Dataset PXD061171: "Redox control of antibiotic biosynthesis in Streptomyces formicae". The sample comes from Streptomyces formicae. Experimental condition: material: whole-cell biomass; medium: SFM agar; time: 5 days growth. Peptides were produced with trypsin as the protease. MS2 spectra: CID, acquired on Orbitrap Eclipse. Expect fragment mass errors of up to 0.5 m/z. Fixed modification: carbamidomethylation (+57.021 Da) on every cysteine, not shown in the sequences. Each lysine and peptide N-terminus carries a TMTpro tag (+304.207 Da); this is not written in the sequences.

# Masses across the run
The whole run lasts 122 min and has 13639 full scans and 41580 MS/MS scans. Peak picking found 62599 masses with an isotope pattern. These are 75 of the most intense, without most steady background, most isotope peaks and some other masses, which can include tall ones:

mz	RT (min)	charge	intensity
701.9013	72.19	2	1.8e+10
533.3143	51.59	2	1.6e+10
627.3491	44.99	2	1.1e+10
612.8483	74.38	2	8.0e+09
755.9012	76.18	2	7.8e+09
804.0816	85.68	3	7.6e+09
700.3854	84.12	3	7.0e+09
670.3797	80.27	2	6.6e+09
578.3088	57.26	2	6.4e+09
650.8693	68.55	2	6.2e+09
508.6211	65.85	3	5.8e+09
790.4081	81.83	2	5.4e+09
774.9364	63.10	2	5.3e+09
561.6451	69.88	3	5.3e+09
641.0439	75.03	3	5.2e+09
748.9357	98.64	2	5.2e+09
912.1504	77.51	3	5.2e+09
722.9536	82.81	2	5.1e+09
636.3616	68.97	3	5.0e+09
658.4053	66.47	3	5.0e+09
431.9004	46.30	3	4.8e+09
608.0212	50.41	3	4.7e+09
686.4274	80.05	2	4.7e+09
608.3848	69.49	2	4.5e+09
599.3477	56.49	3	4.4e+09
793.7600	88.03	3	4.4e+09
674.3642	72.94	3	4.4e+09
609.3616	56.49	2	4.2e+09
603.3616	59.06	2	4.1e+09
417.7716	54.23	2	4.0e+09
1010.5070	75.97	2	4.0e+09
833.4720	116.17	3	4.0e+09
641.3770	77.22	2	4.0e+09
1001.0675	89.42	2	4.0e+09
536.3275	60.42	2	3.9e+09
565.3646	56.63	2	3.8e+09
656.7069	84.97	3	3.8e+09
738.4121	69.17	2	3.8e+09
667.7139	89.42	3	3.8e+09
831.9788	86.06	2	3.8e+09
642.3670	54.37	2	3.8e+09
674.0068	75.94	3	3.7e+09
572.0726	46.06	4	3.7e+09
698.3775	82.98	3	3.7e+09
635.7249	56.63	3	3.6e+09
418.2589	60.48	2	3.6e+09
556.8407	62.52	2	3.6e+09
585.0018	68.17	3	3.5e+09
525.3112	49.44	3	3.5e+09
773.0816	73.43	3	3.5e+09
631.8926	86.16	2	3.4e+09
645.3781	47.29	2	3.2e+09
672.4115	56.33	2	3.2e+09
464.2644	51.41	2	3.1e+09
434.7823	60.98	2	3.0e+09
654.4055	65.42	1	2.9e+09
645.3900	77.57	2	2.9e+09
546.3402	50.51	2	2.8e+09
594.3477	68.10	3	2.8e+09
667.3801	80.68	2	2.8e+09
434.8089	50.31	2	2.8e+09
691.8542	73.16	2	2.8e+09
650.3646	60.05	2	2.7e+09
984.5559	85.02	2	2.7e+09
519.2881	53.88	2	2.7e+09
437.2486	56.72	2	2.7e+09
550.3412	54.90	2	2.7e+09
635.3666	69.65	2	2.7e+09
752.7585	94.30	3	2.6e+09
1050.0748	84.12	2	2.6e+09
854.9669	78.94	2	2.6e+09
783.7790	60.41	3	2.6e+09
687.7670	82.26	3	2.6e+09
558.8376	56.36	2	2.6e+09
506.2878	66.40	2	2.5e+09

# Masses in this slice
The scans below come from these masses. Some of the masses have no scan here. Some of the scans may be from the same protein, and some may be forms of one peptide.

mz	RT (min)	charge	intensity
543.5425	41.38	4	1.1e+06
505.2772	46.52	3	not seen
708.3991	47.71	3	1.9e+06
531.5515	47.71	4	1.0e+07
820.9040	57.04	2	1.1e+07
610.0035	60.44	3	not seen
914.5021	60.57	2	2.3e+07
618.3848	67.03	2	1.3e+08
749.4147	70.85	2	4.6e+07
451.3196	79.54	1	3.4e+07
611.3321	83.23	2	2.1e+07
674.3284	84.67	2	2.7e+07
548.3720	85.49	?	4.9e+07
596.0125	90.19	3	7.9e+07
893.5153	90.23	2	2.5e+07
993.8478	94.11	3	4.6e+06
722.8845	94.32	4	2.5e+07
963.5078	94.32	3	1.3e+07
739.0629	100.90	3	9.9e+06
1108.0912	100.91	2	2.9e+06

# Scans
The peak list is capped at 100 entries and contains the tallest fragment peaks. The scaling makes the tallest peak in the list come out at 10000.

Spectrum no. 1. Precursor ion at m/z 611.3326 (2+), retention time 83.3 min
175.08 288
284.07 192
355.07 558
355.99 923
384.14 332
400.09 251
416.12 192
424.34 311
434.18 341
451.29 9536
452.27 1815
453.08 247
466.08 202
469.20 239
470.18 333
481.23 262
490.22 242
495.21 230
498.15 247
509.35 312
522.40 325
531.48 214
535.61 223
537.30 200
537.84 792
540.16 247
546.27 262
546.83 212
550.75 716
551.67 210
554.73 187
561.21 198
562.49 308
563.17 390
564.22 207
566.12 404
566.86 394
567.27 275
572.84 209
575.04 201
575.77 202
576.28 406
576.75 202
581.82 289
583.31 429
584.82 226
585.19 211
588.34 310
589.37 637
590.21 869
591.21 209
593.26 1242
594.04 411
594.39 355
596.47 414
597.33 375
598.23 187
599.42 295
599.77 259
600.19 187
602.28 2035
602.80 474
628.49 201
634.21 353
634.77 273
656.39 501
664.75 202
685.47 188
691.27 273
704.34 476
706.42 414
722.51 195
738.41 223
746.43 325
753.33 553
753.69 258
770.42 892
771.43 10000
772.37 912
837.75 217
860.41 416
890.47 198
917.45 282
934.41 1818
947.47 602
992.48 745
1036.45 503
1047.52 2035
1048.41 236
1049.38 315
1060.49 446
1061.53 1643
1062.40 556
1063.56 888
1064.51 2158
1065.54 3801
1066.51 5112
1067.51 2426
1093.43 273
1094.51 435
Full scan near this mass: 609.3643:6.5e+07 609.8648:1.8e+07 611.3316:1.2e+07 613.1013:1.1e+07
Likeliest peptide: FGFDYLR
Confidence: 0.98
Ions assigned: 175.08 y1, 424.34 a1, 451.29 y3, 452.27 b1, 453.08 b1 isotope, 481.23 a2, 509.35 b2, 602.28 precursor-H2O++, 656.39 b3, 770.42 y6, 771.43 b4, 772.37 b4 isotope, 934.41 b5, 1047.52 b6, 1048.41 b6 isotope

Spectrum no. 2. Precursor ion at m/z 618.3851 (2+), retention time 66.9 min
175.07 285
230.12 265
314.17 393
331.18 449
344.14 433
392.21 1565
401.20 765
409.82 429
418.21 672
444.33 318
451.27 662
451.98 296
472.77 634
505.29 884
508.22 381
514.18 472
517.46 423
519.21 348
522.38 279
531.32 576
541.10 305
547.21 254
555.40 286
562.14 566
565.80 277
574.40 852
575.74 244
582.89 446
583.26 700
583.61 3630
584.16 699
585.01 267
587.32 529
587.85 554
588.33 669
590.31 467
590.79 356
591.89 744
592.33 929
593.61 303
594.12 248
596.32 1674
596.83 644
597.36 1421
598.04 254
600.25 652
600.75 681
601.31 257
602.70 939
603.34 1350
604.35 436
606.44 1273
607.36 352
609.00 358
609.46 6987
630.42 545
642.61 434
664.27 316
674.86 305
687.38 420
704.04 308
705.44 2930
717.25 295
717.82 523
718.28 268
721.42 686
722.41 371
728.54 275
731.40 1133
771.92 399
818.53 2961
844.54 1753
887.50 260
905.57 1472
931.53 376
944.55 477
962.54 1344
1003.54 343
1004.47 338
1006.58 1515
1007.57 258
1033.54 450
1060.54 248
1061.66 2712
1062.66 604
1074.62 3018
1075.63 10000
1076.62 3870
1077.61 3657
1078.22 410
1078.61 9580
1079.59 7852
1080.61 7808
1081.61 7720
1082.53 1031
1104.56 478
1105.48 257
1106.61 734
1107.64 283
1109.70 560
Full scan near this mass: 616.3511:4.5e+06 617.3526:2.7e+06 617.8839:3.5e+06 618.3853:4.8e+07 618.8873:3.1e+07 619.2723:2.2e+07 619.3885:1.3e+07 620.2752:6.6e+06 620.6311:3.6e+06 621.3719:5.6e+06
Likeliest peptide: SLTVISGVR
Confidence: 0.50
Runners-up: SITVISGVR - 0.50
Mass alone cannot separate the I and L versions.
Ions assigned, taking the likeliest candidate: 175.07 y1, 314.17 y3-NH3, 331.18 y3, 392.21 b1, 401.20 y4-NH3, 418.21 y4, 505.29 b2, 531.32 y5, 588.33 b3-H2O, 606.44 b3, 607.36 b3 isotope, 609.46 precursor-H2O++, 630.42 y6, 687.38 b4-H2O, 705.44 b4, 731.40 y7, 818.53 b5, 844.54 y8, 887.50 b6-H2O, 905.57 b6, 944.55 b7-H2O, 962.54 b7, 1061.66 b8, 1062.66 b8 isotope

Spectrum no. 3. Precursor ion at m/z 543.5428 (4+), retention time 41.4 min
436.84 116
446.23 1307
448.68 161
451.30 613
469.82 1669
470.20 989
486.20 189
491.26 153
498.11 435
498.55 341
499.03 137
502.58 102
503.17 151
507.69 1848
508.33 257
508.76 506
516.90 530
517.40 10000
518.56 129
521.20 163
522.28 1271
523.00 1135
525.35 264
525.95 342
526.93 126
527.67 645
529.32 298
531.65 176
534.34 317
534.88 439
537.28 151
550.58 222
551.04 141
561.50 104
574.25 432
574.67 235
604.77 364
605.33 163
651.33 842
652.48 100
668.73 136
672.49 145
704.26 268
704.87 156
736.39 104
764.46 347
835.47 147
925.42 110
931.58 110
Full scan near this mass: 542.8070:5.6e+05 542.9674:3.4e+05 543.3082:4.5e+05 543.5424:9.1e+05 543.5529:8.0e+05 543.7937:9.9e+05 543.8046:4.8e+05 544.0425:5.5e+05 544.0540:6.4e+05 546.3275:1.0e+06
Likeliest peptide: RYNEGM(ox)HQAIEAK
Confidence: 0.99
Ions assigned: 446.23 b8+++, 451.30 y1, 469.82 b9+++, 507.69 b10+++, 522.28 y2, 604.77 b7++, 651.33 y3, 652.48 y3 isotope, 704.26 b9++, 764.46 y4

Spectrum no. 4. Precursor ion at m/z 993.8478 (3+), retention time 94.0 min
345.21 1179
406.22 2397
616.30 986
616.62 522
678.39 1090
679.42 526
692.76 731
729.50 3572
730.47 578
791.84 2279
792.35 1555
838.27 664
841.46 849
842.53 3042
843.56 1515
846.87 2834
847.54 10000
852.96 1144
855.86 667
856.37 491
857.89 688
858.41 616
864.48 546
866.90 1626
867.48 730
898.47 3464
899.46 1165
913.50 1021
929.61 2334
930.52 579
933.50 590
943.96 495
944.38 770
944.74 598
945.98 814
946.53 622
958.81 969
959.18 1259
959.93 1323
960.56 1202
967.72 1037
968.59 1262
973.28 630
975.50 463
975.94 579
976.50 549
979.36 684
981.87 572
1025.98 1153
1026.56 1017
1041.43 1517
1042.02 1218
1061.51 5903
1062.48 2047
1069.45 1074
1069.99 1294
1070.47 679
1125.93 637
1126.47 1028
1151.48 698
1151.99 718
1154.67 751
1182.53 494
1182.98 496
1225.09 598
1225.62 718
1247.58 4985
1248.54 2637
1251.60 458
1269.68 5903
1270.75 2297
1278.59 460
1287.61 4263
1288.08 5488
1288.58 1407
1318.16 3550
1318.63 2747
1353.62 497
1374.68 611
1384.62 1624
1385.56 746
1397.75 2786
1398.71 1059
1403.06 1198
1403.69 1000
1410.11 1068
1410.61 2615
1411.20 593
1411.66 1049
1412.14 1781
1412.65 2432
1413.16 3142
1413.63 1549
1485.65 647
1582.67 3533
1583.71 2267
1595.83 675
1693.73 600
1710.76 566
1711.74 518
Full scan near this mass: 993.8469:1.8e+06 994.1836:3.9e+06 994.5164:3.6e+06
Likeliest peptide: TPLIISGPADQPTHWYGYFADAVR
Confidence: 0.99
Ions assigned: 345.21 y3, 406.22 b1, 616.30 b3, 678.39 y6, 679.42 y6 isotope, 729.50 b4, 730.47 b4 isotope, 791.84 y13++, 841.46 y7, 842.53 b5, 843.56 b5 isotope, 846.87 y14-H2O++, 855.86 y14++, 866.90 b14++, 898.47 y8, 899.46 y8 isotope, 913.50 y15++, 929.61 b6, 930.52 b6 isotope, 959.93 b15++, 968.59 b7-H2O, 1025.98 y18++, 1041.43 b16++, 1061.51 y9, 1062.48 y9 isotope, 1069.45 y19++, 1126.47 y20++, 1151.48 b18++, 1154.67 b9, 1182.53 y21++, 1225.62 b19++, 1247.58 y10, 1248.54 y10 isotope, 1269.68 b10, 1270.75 b10 isotope, 1278.59 y23-H2O++, 1288.08 y23++, 1318.16 b21++, 1353.62 b22++, 1384.62 y11, 1385.56 y11 isotope, 1397.75 b11, 1398.71 b11 isotope, 1403.06 b23++, 1485.65 y12, 1582.67 y13, 1583.71 y13 isotope, 1595.83 b13, 1693.73 y14-NH3, 1710.76 y14, 1711.74 y14 isotope

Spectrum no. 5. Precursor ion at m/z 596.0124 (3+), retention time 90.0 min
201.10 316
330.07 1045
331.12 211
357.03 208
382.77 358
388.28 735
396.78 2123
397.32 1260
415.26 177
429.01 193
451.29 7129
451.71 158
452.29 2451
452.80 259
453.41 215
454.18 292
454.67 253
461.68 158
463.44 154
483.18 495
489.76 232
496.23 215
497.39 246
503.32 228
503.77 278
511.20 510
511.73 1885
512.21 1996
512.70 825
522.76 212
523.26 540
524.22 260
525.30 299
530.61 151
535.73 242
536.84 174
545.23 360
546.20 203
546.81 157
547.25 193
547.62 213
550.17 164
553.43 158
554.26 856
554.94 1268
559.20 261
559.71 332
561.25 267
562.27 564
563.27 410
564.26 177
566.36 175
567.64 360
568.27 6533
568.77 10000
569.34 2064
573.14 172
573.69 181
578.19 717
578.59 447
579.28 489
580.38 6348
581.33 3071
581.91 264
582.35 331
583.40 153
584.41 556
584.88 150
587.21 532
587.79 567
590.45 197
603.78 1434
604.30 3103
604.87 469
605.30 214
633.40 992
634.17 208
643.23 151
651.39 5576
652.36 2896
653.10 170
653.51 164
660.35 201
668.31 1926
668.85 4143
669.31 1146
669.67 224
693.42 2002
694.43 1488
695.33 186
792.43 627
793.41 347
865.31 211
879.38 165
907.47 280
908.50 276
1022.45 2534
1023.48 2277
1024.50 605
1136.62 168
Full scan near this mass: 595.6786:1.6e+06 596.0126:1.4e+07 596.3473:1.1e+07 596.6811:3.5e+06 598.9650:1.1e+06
Likeliest peptide: FAAVVDDIAEK
Confidence: 0.99
Ions assigned: 382.77 y4++, 396.78 b5++, 451.29 y1, 512.21 b7++, 523.26 b2, 568.77 b8++, 580.38 y2, 581.33 y2 isotope, 604.30 b9++, 633.40 y3-H2O, 651.39 y3, 652.36 y3 isotope, 668.85 b10++, 693.42 b4, 792.43 b5, 793.41 b5 isotope, 907.47 b6, 1022.45 b7

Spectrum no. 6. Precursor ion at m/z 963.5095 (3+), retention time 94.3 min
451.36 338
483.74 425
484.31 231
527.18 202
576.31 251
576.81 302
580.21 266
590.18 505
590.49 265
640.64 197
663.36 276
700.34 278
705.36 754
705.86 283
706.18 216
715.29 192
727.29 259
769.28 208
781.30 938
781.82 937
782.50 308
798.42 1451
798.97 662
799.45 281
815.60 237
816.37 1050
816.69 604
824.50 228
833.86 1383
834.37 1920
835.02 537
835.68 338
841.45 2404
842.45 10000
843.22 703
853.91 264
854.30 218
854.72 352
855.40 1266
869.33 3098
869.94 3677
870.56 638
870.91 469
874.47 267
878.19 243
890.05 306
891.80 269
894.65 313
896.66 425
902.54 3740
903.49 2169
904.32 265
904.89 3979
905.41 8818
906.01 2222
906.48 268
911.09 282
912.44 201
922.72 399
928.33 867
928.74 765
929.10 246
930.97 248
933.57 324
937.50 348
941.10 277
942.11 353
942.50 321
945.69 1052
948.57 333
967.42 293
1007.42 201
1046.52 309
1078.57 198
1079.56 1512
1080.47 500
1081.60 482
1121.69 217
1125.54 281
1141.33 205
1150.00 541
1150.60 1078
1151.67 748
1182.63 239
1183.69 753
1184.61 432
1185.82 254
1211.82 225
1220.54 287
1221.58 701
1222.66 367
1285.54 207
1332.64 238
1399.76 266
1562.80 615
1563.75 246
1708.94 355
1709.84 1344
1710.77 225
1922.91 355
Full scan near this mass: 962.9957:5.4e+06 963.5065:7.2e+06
Likeliest peptide: GLDPVEHVEEWAAALPAAM(ox)EK isolated at M+1
Confidence: 0.98
Ions assigned: 451.36 y1, 483.74 y6++, 705.36 b10++, 727.29 y3, 781.30 y4-NH3, 798.42 y4, 834.37 b12++, 842.45 y20+++, 869.94 b13++, 905.41 b14++, 948.57 y6-H2O, 1079.56 y7, 1080.47 y7 isotope, 1150.60 y8, 1221.58 y9, 1222.66 y9 isotope, 1709.84 a13

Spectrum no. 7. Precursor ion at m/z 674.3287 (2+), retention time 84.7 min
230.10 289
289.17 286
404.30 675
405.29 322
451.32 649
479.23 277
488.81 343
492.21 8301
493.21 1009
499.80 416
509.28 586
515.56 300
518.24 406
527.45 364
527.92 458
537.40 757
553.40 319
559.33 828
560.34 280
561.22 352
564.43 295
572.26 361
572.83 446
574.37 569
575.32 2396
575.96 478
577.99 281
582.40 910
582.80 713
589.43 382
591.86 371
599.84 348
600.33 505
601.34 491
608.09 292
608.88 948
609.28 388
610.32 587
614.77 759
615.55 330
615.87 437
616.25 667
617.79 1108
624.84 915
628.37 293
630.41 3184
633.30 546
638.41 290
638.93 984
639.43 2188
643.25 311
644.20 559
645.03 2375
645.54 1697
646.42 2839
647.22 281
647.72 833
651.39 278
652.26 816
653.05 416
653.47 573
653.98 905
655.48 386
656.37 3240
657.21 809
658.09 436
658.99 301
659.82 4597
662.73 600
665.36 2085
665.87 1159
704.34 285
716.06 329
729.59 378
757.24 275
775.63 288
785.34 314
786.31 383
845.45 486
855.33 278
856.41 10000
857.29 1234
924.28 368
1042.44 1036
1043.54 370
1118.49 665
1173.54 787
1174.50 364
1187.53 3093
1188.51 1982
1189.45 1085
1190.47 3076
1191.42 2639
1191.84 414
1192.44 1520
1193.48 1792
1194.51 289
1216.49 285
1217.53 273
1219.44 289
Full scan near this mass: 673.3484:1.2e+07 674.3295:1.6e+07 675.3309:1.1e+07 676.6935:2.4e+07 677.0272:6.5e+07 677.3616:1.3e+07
Likeliest peptide: GFTMDWMR
Confidence: 0.90
Ions assigned: 289.17 y2-NH3, 492.21 y3, 493.21 y3 isotope, 509.28 b2, 582.40 a3, 610.32 b3, 665.36 precursor-H2O++, 856.41 b5, 857.29 b5 isotope, 1042.44 b6, 1043.54 b6 isotope, 1173.54 b7, 1174.50 b7 isotope

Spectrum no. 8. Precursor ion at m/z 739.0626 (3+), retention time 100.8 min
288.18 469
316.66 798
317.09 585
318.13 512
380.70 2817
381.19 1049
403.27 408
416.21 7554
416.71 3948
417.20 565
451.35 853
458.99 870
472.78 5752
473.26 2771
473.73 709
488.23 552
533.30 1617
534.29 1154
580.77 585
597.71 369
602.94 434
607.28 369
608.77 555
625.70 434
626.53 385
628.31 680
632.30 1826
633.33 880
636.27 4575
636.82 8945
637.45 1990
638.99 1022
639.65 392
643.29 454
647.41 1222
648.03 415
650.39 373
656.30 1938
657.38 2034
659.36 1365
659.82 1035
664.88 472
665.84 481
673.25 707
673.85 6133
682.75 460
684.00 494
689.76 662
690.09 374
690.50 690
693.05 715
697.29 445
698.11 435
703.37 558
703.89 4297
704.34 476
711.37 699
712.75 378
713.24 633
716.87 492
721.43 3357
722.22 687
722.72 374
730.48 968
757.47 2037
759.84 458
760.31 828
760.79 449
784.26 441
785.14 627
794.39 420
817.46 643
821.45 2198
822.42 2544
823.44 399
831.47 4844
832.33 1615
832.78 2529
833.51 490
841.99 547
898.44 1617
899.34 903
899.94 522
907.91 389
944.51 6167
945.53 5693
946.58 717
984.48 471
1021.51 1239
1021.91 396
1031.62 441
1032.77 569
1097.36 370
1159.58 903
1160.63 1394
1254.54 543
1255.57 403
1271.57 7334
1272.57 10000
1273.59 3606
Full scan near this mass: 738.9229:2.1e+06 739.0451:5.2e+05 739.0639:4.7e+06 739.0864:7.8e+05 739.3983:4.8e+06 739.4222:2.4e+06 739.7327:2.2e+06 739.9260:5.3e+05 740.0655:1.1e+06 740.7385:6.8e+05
Likeliest peptide: DLVQAIPYLNSYMDIR
Confidence: 0.99
Ions assigned: 288.18 y2, 380.70 b4++, 403.27 y3, 416.21 b5++, 472.78 b6++, 533.30 b2, 632.30 b3, 633.33 b3 isotope, 636.27 y10++, 659.36 b9++, 697.29 y5, 760.31 b4 or b11++, 784.26 y6, 831.47 b5, 832.33 b5 isotope, 898.44 y7 or y15++, 944.51 b6, 1021.51 b15++, 1271.57 y10

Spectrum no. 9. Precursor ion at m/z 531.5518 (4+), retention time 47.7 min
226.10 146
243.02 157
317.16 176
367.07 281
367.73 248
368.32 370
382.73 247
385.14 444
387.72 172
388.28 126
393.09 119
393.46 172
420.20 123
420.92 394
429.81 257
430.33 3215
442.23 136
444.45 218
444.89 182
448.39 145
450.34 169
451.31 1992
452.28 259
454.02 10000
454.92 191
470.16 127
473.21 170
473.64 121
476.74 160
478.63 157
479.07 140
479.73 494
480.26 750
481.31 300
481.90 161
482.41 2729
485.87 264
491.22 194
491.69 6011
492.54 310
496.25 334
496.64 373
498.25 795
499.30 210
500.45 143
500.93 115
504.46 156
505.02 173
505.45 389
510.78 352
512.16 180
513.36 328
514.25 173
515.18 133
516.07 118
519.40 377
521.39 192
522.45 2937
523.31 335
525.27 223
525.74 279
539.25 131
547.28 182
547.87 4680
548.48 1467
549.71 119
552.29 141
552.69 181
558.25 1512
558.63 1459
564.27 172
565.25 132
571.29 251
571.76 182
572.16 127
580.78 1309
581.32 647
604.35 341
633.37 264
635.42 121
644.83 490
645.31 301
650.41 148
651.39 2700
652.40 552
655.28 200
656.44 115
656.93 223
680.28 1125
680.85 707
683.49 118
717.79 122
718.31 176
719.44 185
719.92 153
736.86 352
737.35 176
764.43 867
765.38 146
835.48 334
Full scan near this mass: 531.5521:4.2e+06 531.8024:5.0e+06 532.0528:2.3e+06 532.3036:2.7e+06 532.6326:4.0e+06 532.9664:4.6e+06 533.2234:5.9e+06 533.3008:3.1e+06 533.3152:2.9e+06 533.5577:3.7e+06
Likeliest peptide: RYNEGVHQAIEAK
Confidence: 0.98
Ions assigned: 430.33 b8+++, 451.31 y1, 452.28 y1 isotope, 454.02 b9+++, 482.41 y6++, 491.69 b10+++, 522.45 y2, 523.31 y2 isotope, 558.25 b12+++, 580.78 b7++, 633.37 y3-H2O, 644.83 b8++, 651.39 y3, 652.40 y3 isotope, 680.28 b9++, 736.86 b10++, 764.43 y4, 765.38 y4 isotope, 835.48 y5

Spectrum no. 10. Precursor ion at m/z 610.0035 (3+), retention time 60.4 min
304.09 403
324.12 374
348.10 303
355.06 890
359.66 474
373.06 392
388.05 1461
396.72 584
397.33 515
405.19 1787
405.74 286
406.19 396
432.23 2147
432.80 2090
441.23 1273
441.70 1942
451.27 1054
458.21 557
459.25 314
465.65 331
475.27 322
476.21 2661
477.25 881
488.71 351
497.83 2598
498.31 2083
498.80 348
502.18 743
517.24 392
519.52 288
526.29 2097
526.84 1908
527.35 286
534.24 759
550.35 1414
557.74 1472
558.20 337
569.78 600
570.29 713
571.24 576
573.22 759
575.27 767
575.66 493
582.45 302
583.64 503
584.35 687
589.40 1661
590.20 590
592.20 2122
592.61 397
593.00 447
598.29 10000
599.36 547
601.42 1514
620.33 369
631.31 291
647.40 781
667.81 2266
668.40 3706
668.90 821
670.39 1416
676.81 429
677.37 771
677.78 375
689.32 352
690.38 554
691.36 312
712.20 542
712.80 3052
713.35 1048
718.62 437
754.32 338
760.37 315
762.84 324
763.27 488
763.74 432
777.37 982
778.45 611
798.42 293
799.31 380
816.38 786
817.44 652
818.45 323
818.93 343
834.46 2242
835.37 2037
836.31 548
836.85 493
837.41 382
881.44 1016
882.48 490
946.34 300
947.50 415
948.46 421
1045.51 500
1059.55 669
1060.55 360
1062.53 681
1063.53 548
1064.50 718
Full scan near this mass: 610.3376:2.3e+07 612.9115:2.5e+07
Likeliest peptide: TTTTTALGSTLATER
Confidence: 0.99
Ions assigned: 304.09 y2, 405.19 y3, 476.21 y4, 477.25 y4 isotope, 497.83 b7++, 526.29 b8++, 589.40 y5, 690.38 y6, 712.80 b12++, 777.37 y7, 778.45 y7 isotope, 834.46 y8, 881.44 b6, 882.48 b6 isotope, 947.50 y9

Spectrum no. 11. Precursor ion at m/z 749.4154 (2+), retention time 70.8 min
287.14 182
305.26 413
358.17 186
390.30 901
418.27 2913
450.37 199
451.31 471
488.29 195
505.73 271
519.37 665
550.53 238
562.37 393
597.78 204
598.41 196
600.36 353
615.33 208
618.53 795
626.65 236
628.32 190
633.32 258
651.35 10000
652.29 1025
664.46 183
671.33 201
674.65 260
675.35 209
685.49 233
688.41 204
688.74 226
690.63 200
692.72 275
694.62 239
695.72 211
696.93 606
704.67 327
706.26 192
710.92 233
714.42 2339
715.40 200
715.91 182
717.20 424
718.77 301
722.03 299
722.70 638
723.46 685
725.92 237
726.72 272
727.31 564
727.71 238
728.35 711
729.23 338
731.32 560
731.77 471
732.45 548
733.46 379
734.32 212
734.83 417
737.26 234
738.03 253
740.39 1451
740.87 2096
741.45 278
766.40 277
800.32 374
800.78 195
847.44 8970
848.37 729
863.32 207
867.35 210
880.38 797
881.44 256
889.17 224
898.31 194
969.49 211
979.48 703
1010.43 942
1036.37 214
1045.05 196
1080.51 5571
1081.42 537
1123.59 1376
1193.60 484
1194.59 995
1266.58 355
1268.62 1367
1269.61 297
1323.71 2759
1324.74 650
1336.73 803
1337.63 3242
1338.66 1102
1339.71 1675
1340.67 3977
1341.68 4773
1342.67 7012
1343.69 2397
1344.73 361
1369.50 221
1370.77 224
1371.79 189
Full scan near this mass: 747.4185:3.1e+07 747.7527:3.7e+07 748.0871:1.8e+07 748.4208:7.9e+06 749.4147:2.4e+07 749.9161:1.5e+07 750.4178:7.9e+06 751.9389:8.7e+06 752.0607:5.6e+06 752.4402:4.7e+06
Likeliest peptide: ITVNDYLAER
Confidence: 0.99
Ions assigned: 287.14 y2-NH3, 358.17 y3-NH3, 390.30 a1, 418.27 b1, 488.29 y4, 519.37 b2, 600.36 b3-H2O, 618.53 b3, 633.32 y5-H2O, 651.35 y5, 652.29 y5 isotope, 714.42 b4-H2O, 732.45 b4, 740.39 precursor-H2O++, 766.40 y6, 847.44 b5, 848.37 b5 isotope, 863.32 y7-NH3, 880.38 y7, 881.44 y7 isotope, 979.48 y8, 1010.43 b6, 1080.51 y9, 1081.42 y9 isotope, 1123.59 b7, 1194.59 b8, 1323.71 b9, 1324.74 b9 isotope

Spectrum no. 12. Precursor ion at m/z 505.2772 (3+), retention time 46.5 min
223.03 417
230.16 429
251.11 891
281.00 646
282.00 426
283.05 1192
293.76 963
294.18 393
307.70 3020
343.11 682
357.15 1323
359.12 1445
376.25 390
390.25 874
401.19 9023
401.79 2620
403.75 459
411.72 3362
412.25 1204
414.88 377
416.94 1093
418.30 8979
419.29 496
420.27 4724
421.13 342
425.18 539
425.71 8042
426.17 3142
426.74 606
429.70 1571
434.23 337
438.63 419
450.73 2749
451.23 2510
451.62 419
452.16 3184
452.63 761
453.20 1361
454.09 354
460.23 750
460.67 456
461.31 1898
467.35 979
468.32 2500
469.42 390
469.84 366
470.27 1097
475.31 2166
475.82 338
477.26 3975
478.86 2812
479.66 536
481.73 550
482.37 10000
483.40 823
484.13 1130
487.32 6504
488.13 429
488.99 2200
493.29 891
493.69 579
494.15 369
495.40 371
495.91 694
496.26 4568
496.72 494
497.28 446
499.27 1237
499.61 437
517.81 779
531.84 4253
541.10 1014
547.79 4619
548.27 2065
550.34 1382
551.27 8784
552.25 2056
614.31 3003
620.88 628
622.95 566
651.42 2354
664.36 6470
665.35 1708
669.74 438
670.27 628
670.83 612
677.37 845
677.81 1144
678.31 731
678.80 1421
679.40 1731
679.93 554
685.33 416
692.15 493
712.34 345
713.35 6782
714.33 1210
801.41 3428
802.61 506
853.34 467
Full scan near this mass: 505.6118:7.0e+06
Likeliest peptide: DGHVHLVGYGR
Confidence: 0.99
Ions assigned: 307.70 b3++, 357.15 b4++, 401.19 y7++, 416.94 b5-H2O++, 420.27 b1, 421.13 b1 isotope, 425.71 b5++, 434.23 y4-H2O, 450.73 y8++, 452.16 y4, 477.26 b2, 482.37 b6++, 499.27 precursor-H2O+++, 531.84 b7++, 547.79 y10++, 551.27 y5, 552.25 y5 isotope, 614.31 b3, 664.36 y6, 665.35 y6 isotope, 713.35 b4, 714.33 b4 isotope, 801.41 y7, 802.61 y7 isotope

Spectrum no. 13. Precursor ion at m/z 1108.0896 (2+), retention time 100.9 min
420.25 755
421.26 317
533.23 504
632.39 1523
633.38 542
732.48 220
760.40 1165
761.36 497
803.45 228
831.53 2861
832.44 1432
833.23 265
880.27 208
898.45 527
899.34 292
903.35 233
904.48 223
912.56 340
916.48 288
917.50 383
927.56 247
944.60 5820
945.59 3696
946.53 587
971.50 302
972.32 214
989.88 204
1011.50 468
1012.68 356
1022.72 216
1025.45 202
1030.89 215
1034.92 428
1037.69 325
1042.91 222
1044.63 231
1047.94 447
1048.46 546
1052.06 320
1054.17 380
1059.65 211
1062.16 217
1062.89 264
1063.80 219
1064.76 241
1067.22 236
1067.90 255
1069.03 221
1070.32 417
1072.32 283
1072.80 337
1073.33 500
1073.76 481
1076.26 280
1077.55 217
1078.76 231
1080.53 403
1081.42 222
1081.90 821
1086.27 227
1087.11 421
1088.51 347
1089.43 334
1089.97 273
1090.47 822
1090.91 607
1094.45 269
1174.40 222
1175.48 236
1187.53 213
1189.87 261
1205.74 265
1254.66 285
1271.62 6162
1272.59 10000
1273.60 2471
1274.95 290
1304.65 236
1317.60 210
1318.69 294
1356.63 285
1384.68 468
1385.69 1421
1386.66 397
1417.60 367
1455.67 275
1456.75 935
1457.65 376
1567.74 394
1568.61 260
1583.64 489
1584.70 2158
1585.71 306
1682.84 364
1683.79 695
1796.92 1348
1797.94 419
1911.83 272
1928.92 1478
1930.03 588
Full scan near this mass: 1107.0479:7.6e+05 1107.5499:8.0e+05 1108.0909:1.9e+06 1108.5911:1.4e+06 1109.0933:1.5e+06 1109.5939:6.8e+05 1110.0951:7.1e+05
Same neutral mass as scan 8, at another charge and at about the same time. Shared peaks include scan 8's b3, b5, b6 and y10.
Likeliest peptide: DLVQAIPYLNSYMDIR
Confidence: 0.98
Ions assigned: 420.25 b1, 632.39 b3, 633.38 b3 isotope, 732.48 a4, 760.40 b4, 761.36 b4 isotope, 803.45 a5, 831.53 b5, 832.44 b5 isotope, 898.45 y7, 899.34 y7 isotope, 927.56 b6-NH3, 944.60 b6, 945.59 b6 isotope, 1011.50 y8, 1012.68 y8 isotope, 1254.66 y10-NH3, 1271.62 y10, 1384.68 y11, 1455.67 y12, 1682.84 y14

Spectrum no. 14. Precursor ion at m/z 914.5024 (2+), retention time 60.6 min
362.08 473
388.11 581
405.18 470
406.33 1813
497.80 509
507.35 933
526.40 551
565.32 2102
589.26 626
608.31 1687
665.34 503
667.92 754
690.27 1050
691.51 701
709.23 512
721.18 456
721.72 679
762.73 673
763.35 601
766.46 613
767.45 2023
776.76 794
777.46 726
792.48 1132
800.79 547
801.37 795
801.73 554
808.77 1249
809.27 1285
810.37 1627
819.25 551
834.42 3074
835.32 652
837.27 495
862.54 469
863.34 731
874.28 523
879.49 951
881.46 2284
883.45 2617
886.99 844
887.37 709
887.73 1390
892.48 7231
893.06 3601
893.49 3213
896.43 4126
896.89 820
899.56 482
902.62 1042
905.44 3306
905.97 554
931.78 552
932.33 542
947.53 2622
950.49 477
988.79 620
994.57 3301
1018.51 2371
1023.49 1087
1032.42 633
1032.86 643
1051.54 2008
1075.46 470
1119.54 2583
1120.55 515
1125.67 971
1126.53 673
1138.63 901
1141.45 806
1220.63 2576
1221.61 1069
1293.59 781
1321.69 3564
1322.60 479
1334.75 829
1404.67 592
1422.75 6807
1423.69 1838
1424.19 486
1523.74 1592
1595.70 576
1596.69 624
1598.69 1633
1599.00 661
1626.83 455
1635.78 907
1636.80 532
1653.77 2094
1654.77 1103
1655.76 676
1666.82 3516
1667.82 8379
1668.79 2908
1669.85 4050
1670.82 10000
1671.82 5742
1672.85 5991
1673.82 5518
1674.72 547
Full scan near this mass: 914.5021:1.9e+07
Same neutral mass as scan 10, at another charge and at about the same time. Shared peaks include that scan's b6, y3, y5, y6, y7, y8 and y9.
Likeliest peptide: TTTTTALGSTLATER
Confidence: 0.99
Ions assigned: 388.11 y3-NH3, 405.18 y3, 406.33 b1, 507.35 b2, 589.26 y5, 608.31 b3, 690.27 y6, 777.46 y7, 792.48 b5-H2O, 810.37 b5, 834.42 y8, 835.32 y8 isotope, 881.46 b6, 905.44 precursor-H2O++, 947.53 y9, 994.57 b7, 1018.51 y10, 1051.54 b8, 1119.54 y11, 1138.63 b9, 1220.63 y12, 1321.69 y13, 1322.60 y13 isotope, 1334.75 b11-H2O, 1404.67 y14-H2O, 1422.75 y14, 1635.78 b14-H2O, 1636.80 b14-H2O isotope, 1653.77 b14, 1654.77 b14 isotope

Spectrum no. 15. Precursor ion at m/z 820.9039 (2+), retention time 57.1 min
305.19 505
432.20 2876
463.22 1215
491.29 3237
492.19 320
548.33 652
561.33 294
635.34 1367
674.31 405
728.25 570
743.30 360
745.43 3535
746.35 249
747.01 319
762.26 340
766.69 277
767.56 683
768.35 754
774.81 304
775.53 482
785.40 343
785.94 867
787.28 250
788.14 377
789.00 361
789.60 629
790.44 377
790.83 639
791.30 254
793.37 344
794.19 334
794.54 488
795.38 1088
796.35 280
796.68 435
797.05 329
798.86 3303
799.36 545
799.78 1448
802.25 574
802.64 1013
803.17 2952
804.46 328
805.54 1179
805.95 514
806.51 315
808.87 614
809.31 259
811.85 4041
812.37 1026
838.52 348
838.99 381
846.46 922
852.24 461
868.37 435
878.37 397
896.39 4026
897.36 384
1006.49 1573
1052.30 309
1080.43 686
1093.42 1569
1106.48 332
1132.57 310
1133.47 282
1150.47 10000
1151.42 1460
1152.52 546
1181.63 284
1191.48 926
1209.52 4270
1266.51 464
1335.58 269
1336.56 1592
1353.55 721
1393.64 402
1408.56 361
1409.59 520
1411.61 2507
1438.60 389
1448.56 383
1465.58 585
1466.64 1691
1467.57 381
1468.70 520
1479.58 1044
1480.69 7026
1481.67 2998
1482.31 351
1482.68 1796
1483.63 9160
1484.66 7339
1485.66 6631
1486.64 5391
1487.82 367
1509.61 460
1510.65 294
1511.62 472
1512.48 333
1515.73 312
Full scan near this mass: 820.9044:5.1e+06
Likeliest peptide: WGSCTPSEGSIR
Confidence: 0.99
Ions assigned: 432.20 y4, 463.22 a1, 491.29 b1, 492.19 b1 isotope, 548.33 b2, 561.33 y5, 635.34 b3, 745.43 y7, 746.35 y7 isotope, 795.38 b4, 796.35 b4 isotope, 811.85 precursor-H2O++, 846.46 y8, 868.37 a5, 878.37 b5-H2O, 896.39 b5, 897.36 b5 isotope, 1006.49 y9, 1080.43 b7, 1093.42 y10, 1150.47 y11, 1151.42 y11 isotope, 1191.48 b8-H2O, 1209.52 b8, 1266.51 b9, 1335.58 b10-H2O, 1336.56 b10-NH3, 1353.55 b10, 1448.56 b11-H2O, 1466.64 b11, 1467.57 b11 isotope

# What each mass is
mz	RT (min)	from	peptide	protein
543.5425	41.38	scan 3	RYNEGM(ox)HQAIEAK	secA
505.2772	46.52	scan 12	DGHVHLVGYGR	N-acetylmuramoyl-L-alanine amidase domain-containing protein (A0A291QFY1)
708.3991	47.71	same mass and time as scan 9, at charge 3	RYNEGVHQAIEAK	a variant or close relative of secA
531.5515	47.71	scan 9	RYNEGVHQAIEAK	a variant or close relative of secA
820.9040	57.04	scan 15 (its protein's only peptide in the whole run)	WGSCTPSEGSIR	Putative metal-dependent hydrolase (A0A291QFU6) (rests on one peptide)
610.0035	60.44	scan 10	TTTTTALGSTLATER	CobQ/CobB/MinD/ParA nucleotide binding domain-containing protein (A0A291QGF3)
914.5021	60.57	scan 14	TTTTTALGSTLATER	CobQ/CobB/MinD/ParA nucleotide binding domain-containing protein (A0A291QGF3)
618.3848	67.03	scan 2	SLTVISGVR (I or L uncertain)	CobQ/CobB/MinD/ParA nucleotide binding domain-containing protein (A0A291QGF3)
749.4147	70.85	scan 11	ITVNDYLAER	secA
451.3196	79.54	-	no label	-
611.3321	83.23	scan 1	FGFDYLR	secA
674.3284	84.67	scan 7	GFTMDWMR	N-acetylmuramoyl-L-alanine amidase domain-containing protein (A0A291QFY1)
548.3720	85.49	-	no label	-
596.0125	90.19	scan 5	FAAVVDDIAEK	secA
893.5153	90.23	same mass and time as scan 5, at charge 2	FAAVVDDIAEK	secA
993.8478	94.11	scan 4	TPLIISGPADQPTHWYGYFADAVR	a variant or close relative of secA
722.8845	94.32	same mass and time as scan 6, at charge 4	GLDPVEHVEEWAAALPAAM(ox)EK isolated at M+1	secA
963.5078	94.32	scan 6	GLDPVEHVEEWAAALPAAM(ox)EK isolated at M+1	secA
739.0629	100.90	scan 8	DLVQAIPYLNSYMDIR	CobQ/CobB/MinD/ParA nucleotide binding domain-containing protein (A0A291QGF3)
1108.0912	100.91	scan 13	DLVQAIPYLNSYMDIR	CobQ/CobB/MinD/ParA nucleotide binding domain-containing protein (A0A291QGF3)

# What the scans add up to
- Scans 1, 3, 4, 5, 6, 9 and 11: 7 peptides of Protein translocase subunit SecA (secA, A0A291Q9L4) or of its close relatives.
- Scans 2, 8, 10, 13 and 14: 3 peptides of CobQ/CobB/MinD/ParA nucleotide binding domain-containing protein (KY5_5862c, A0A291QGF3). These scans cover residues 707-721, 751-766 and 866-874 of its 1094 residues.
- Scans 7 and 12: 2 peptides of N-acetylmuramoyl-L-alanine amidase domain-containing protein (KY5_5376c, A0A291QFY1). These scans cover residues 80-90 and 181-188 of its 196 residues.